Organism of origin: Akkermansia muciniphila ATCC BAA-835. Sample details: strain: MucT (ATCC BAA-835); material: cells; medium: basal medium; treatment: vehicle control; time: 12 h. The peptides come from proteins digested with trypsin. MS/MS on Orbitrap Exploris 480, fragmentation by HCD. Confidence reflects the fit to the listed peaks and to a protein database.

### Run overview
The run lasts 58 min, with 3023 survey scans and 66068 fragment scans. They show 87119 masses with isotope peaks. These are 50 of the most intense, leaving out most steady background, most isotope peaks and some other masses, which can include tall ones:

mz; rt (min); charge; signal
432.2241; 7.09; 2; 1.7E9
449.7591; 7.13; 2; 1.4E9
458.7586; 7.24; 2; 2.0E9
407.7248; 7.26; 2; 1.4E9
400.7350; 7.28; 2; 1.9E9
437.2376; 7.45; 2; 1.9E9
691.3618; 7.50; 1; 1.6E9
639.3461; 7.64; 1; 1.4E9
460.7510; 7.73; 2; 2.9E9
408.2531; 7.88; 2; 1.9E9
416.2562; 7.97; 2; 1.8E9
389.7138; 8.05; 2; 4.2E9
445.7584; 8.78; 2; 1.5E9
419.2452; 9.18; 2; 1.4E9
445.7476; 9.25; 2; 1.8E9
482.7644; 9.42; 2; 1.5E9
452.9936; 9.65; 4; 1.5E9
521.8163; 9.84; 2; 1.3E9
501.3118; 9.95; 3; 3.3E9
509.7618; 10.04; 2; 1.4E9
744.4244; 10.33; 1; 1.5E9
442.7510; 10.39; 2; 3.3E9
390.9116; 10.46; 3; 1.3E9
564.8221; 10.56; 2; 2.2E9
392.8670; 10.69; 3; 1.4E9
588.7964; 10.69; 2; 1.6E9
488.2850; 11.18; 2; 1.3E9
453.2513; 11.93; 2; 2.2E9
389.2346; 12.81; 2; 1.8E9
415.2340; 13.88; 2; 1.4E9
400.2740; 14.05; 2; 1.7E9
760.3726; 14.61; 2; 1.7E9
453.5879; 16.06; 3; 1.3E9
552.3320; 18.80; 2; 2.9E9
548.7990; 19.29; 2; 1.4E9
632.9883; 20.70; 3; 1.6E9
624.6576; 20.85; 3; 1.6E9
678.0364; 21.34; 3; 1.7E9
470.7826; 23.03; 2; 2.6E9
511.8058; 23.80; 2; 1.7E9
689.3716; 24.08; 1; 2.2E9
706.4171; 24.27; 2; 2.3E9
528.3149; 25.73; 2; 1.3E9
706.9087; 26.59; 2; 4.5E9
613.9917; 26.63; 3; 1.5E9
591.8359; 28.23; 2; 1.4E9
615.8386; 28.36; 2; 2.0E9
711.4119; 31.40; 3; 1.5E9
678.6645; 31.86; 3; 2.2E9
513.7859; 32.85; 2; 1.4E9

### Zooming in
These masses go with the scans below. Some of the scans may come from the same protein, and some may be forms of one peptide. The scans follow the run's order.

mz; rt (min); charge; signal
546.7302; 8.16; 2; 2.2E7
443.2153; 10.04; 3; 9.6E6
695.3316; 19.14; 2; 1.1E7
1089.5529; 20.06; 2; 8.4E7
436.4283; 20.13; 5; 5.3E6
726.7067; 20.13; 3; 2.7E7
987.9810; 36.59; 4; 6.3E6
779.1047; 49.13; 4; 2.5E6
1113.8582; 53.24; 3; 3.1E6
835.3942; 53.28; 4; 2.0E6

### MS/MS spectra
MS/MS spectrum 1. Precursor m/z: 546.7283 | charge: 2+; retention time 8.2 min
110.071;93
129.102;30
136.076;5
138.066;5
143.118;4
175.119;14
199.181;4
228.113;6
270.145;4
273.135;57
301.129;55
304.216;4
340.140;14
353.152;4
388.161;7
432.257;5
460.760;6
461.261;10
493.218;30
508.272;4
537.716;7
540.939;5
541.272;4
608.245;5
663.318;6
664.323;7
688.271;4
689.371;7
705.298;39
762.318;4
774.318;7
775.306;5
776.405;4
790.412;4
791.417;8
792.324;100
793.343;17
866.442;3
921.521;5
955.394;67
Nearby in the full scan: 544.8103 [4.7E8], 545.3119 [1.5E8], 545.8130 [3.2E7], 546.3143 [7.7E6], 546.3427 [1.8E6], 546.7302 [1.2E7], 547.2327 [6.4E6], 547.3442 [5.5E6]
Top hit: HYSPDTNCR, high, 99%
Source protein: site-specific DNA-methyltransferase (adenine-specific) (Amuc_1521, B2ULF5)
Identified fragments: 175.119 = y1+ | 493.218 = y4+ | 608.245 = y5+ | 705.298 = y6+ | 353.152 = y6++ | 792.324 = y7+ | 955.394 = y8+ | 301.129 = b2+ | 388.161 = b3+ | 688.271 = y6-NH3+ | 774.318 = y7-H2O+ | 775.306 = y7-NH3+ | 273.135 = a2+ | 110.071 = immonium H | 136.076 = immonium Y

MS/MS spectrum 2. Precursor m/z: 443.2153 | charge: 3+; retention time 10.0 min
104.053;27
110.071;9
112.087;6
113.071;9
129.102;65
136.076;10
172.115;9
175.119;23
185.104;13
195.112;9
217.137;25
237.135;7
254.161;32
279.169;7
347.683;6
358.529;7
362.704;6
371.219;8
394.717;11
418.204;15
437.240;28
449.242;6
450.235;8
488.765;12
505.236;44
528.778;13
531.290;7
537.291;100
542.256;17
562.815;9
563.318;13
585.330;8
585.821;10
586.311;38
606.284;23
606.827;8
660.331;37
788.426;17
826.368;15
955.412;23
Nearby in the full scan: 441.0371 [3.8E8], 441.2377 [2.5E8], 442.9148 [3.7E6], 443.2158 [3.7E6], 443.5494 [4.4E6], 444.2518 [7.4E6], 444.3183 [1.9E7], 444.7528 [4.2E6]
Top hit: MIKEGYTSNER, high, 99%
Source protein: Sulfite reductase (NADPH) (Amuc_1294, B2URN3)
Identified fragments: 175.119 = y1+ | 418.204 = y3+ | 505.236 = y4+ | 606.284 = y5+ | 826.368 = y7+ | 955.412 = y8+ | 542.256 = y9++ | 217.137 = a2+ | 104.053 = immonium M | 112.087 = immonium R-NH3 | 136.076 = immonium Y

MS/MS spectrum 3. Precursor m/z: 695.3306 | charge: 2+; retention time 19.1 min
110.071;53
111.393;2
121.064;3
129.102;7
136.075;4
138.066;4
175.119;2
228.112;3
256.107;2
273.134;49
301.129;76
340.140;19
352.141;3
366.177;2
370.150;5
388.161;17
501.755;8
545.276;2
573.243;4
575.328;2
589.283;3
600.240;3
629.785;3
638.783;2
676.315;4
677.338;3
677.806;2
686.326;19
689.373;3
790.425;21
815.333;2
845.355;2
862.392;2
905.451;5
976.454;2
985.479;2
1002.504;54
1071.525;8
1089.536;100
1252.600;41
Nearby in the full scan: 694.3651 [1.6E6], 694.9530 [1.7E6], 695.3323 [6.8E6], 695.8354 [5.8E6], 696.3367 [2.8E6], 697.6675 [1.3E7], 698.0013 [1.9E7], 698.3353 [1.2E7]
Against scan 1, the neutral mass is about 297.20 Da heavier. Recurring here: scan 1's b2+ and b3+. Shifted by that mass, divided by the ion's charge: that scan's y4+ to 790.425 (y6+ here), y5+ to 905.451 (y7+ here), y6+ to 1002.504 (y8+ here), y6++ to 501.755 (y8++ here), y7+ to 1089.536 (y9+ here).
Top hit: HYSPDTNC(+71.04)RIL, medium, 75%
Source protein: site-specific DNA-methyltransferase (adenine-specific) (Amuc_1521, B2ULF5), if the peptide is right
Identified fragments: 575.328 = y4+ | 689.373 = y5+ | 790.425 = y6+ | 905.451 = y7+ | 1002.504 = y8+ | 501.755 = y8++ | 1089.536 = y9+ | 545.276 = y9++ | 1252.600 = y10+ | 301.129 = b2+ | 388.161 = b3+ | 600.240 = b5+ | 815.333 = b7+ | 573.243 = b9++ | 629.785 = b10++ | 985.479 = y8-NH3+ | 1071.525 = y9-H2O+ | 370.150 = b3-H2O+ | 273.134 = a2+ | 686.326 = p-H2O++ | 110.071 = immonium H | 136.075 = immonium Y

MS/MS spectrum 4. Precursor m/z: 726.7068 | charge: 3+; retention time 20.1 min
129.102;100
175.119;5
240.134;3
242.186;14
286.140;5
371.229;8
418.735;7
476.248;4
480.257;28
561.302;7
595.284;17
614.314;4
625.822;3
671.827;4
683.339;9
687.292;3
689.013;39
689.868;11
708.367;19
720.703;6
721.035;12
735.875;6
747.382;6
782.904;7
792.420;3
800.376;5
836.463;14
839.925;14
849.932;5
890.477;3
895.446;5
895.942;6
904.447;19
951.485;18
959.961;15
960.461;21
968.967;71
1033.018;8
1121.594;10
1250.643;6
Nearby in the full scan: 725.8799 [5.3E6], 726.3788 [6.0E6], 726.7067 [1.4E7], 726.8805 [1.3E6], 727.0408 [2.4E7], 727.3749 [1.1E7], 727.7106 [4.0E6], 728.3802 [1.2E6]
Top hit: IKEENADKEGIDKLDTGFR, high, 99%
Source protein: site-specific DNA-methyltransferase (adenine-specific) (Amuc_1521, B2ULF5)
Identified fragments: 175.119 = y1+ | 480.257 = y4+ | 595.284 = y5+ | 708.367 = y6+ | 836.463 = y7+ | 418.735 = y7++ | 951.485 = y8+ | 476.248 = y8++ | 1121.594 = y10+ | 561.302 = y10++ | 1250.643 = y11+ | 625.822 = y11++ | 689.868 = y12++ | 747.382 = y13++ | 782.904 = y14++ | 839.925 = y15++ | 904.447 = y16++ | 968.967 = y17++ | 1033.018 = y18++ | 689.013 = y18+++ | 242.186 = b2+ | 371.229 = b3+ | 614.314 = b5+ | 800.376 = b7+ | 671.827 = b12++ | 735.875 = b13++ | 792.420 = b14++ | 849.932 = b15++ | 895.446 = y16-H2O++ | 959.961 = y17-H2O++ | 960.461 = y17-NH3++ | 720.703 = p-H2O+++ | 721.035 = p-NH3+++ | 286.140 = internal-GID | 895.942 = y16-H2O++ isotope

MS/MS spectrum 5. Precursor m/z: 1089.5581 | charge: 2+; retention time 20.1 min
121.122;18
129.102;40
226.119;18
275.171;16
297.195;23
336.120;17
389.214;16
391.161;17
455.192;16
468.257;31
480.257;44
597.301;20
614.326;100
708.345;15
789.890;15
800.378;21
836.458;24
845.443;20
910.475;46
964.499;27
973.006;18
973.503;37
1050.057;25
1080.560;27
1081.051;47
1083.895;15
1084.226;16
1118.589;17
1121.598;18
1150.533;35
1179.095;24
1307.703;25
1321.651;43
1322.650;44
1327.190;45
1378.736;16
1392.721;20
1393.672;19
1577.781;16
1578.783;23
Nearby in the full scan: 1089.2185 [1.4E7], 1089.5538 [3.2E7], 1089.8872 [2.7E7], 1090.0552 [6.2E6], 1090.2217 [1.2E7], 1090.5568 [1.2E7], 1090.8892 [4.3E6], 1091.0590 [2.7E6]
Same neutral mass as scan 4, in a different charge state and at about the same time. The peaks in common include that scan's b7+, y4+, y7+ and y10+.
Top hit: IKEENADKEGIDKLDTGFR, fairly high, 90%
Source protein: site-specific DNA-methyltransferase (adenine-specific) (Amuc_1521, B2ULF5)
Identified fragments: 480.257 = y4+ | 836.458 = y7+ | 1121.598 = y10+ | 1378.736 = y12+ | 800.378 = b7+ | 910.475 = b8-H2O+ | 1080.560 = p-H2O++ | 1081.051 = p-NH3++
Another precursor seems to contribute: YDGFAVSYKHPAAVAPAKAPDQAPAQPQNKQ, charge 3, m/z 1089.22; its peaks: 275.171 = y2+ | 336.120 = b3+ | 389.214 = y3+ | 614.326 = y5+ | 1321.651 = y12+ | 1577.781 = b15+

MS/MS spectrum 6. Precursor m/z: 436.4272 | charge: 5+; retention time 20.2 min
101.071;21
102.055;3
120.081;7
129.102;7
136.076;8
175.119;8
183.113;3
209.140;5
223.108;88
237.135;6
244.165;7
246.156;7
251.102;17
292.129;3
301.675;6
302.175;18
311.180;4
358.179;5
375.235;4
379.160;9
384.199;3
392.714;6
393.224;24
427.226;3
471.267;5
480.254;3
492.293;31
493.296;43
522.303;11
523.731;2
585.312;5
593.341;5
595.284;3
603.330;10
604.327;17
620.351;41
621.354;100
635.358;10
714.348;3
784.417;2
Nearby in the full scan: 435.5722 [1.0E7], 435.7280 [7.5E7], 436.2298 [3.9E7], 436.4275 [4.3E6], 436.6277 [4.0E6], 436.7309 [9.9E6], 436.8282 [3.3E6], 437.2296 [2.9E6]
The same neutral mass as scan 4, at another charge and at about the same time. Shared peaks include scan 4's y1+, y4+ and y5+.
Top hit: IKEENADKEGIDKLDTGFR, low, 60%
Source protein: site-specific DNA-methyltransferase (adenine-specific) (Amuc_1521, B2ULF5), if the peptide is right
Identified fragments: 175.119 = y1+ | 480.254 = y4+ | 595.284 = y5+ | 102.055 = immonium E | 120.081 = immonium F
Another precursor seems to contribute: SYQVFAR, charge 2, m/z 435.73; its peaks: 246.156 = y2+ | 251.102 = b2+ | 379.160 = b3+ | 393.224 = y3+ | 492.293 = y4+ | 620.351 = y5+

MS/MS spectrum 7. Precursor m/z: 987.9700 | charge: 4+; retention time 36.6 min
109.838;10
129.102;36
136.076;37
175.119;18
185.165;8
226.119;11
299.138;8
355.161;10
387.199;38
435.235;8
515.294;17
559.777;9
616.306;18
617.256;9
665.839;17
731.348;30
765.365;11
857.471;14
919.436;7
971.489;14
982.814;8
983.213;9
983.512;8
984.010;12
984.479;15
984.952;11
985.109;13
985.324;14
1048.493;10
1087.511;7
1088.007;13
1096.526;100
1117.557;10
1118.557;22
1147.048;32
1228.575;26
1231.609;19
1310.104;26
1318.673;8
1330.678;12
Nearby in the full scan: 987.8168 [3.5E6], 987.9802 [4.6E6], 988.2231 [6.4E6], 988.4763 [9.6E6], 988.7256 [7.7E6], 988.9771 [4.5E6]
Top hit: VLKLDSSNMENVYYTPQEFDEQSLFNENVKPDR, fairly high, 90%
Source protein: site-specific DNA-methyltransferase (adenine-specific) (Amuc_1521, B2ULF5)
Identified fragments: 175.119 = y1+ | 387.199 = y3+ | 515.294 = y4+ | 971.489 = y8+ | 1118.557 = y9+ | 559.777 = y9++ | 1318.673 = y11+ | 919.436 = y15++ | 1096.526 = y18++ | 731.348 = y18+++ | 1147.048 = y19++ | 1228.575 = y20++ | 1310.104 = y21++ | 857.471 = b8+ | 1117.557 = b10+ | 1231.609 = b11+ | 616.306 = b11++ | 1330.678 = b12+ | 665.839 = b12++ | 1087.511 = y18-H2O++ | 1088.007 = y18-NH3++ | 185.165 = a2+ | 226.119 = internal-PQ | 355.161 = internal-PQE | 617.256 = internal-PQEFD | 136.076 = immonium Y

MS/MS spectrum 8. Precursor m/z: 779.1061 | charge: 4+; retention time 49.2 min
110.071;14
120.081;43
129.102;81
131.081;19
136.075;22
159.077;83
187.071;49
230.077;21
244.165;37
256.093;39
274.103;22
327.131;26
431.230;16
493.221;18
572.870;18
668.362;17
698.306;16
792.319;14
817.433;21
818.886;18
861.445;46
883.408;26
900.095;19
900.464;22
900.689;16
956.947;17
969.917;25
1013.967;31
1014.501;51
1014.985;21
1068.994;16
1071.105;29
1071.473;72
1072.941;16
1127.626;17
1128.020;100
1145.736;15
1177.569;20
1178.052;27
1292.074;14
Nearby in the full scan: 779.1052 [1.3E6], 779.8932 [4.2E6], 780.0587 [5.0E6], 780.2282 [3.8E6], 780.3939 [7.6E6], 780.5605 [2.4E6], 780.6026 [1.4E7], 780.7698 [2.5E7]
Top hit: DASAANDNVIDNFEQIFRHYSPDTNCR as its M+1 isotope, fairly high, 95%
Source protein: site-specific DNA-methyltransferase (adenine-specific) (Amuc_1521, B2ULF5)
Identified fragments: 493.221 = y4+ | 792.319 = y7+ | 698.306 = y11++ | 818.886 = y13++ | 883.408 = y14++ | 956.947 = y15++ | 1013.967 = y16++ | 1071.473 = y17++ | 1128.020 = y18++ | 1177.569 = y19++ | 1292.074 = y21++ | 187.071 = b2+ | 274.103 = b3+ | 256.093 = b3-H2O+ | 327.131 = b4-H2O+ | 159.077 = a2+ | 230.077 = internal-ND | 110.071 = immonium H | 120.081 = immonium F | 136.075 = immonium Y

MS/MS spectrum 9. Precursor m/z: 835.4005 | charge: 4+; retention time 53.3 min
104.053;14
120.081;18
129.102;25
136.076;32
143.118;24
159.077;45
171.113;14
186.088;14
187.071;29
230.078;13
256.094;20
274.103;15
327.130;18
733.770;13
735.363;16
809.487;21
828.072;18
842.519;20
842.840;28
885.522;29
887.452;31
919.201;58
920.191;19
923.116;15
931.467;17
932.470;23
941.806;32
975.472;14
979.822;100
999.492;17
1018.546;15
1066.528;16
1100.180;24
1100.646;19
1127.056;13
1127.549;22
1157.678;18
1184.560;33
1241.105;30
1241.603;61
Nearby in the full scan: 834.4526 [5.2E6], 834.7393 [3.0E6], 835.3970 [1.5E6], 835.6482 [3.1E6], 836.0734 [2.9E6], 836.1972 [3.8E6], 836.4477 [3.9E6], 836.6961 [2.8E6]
Top hit: DASAANDNVIDNFEQIFRHYSPDTNCRIL, low, 60%
Source protein: site-specific DNA-methyltransferase (adenine-specific) (Amuc_1521, B2ULF5), if the peptide is right
Identified fragments: 931.467 = y8+ | 1127.056 = y18++ | 1184.560 = y19++ | 1241.105 = y20++ | 187.071 = b2+ | 274.103 = b3+ | 256.094 = b3-H2O+ | 327.130 = b4-H2O+ | 159.077 = a2+ | 120.081 = immonium F | 136.076 = immonium Y | 1127.549 = y18++ isotope | 1241.603 = y20++ isotope

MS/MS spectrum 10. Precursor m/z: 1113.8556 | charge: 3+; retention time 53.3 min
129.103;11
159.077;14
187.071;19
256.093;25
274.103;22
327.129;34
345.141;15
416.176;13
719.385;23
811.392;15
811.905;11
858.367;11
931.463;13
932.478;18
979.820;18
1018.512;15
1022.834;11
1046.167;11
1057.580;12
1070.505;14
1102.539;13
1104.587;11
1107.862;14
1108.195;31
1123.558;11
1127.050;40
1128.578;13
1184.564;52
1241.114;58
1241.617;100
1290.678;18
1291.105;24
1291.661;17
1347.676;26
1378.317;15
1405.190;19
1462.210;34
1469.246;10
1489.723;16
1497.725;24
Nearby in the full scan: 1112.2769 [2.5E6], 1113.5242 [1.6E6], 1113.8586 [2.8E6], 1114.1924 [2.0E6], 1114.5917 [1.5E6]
Top hit: DASAANDNVIDNFEQIFRHYSPDTNCRIL as its M+1 isotope, fairly high, 90%
Source protein: site-specific DNA-methyltransferase (adenine-specific) (Amuc_1521, B2ULF5)
Identified fragments: 719.385 = y6+ | 931.463 = y8+ | 1018.512 = y9+ | 811.392 = y13++ | 1127.050 = y18++ | 1184.564 = y19++ | 1241.114 = y20++ | 1347.676 = y22++ | 1405.190 = y23++ | 1462.210 = y24++ | 1497.725 = y25++ | 187.071 = b2+ | 274.103 = b3+ | 345.141 = b4+ | 416.176 = b5+ | 858.367 = b9+ | 256.093 = b3-H2O+ | 327.129 = b4-H2O+ | 1070.505 = b19-H2O++ | 159.077 = a2+ | 1107.862 = p-NH3+++ | 1108.195 = p-NH3+++ isotope | 1241.617 = y20++ isotope

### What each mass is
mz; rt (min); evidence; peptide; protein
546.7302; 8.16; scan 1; HYSPDTNCR; site-specific DNA-methyltransferase (adenine-specific) (B2ULF5)
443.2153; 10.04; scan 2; MIKEGYTSNER; Sulfite reductase (NADPH) (B2URN3)
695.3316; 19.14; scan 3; HYSPDTNC(+71.04)RIL (uncertain); site-specific DNA-methyltransferase (adenine-specific) (B2ULF5), if the peptide is right
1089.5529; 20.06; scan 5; IKEENADKEGIDKLDTGFR; site-specific DNA-methyltransferase (adenine-specific) (B2ULF5)
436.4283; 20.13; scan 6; IKEENADKEGIDKLDTGFR (uncertain); site-specific DNA-methyltransferase (adenine-specific) (B2ULF5), if the peptide is right
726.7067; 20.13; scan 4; IKEENADKEGIDKLDTGFR; site-specific DNA-methyltransferase (adenine-specific) (B2ULF5)
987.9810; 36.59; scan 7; VLKLDSSNMENVYYTPQEFDEQSLFNENVKPDR; site-specific DNA-methyltransferase (adenine-specific) (B2ULF5)
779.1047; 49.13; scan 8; DASAANDNVIDNFEQIFRHYSPDTNCR as its M+1 isotope; site-specific DNA-methyltransferase (adenine-specific) (B2ULF5)
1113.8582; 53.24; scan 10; DASAANDNVIDNFEQIFRHYSPDTNCRIL as its M+1 isotope; site-specific DNA-methyltransferase (adenine-specific) (B2ULF5)
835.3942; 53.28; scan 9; DASAANDNVIDNFEQIFRHYSPDTNCRIL (uncertain); site-specific DNA-methyltransferase (adenine-specific) (B2ULF5), if the peptide is right

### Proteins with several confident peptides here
- Scans 1, 4, 5, 7, 8 and 10: 5 peptides of site-specific DNA-methyltransferase (adenine-specific) (Amuc_1521, B2ULF5). These scans cover residues 486-537 and 604-632 of its 632 residues. Scans 3, 6 and 9 may belong here too.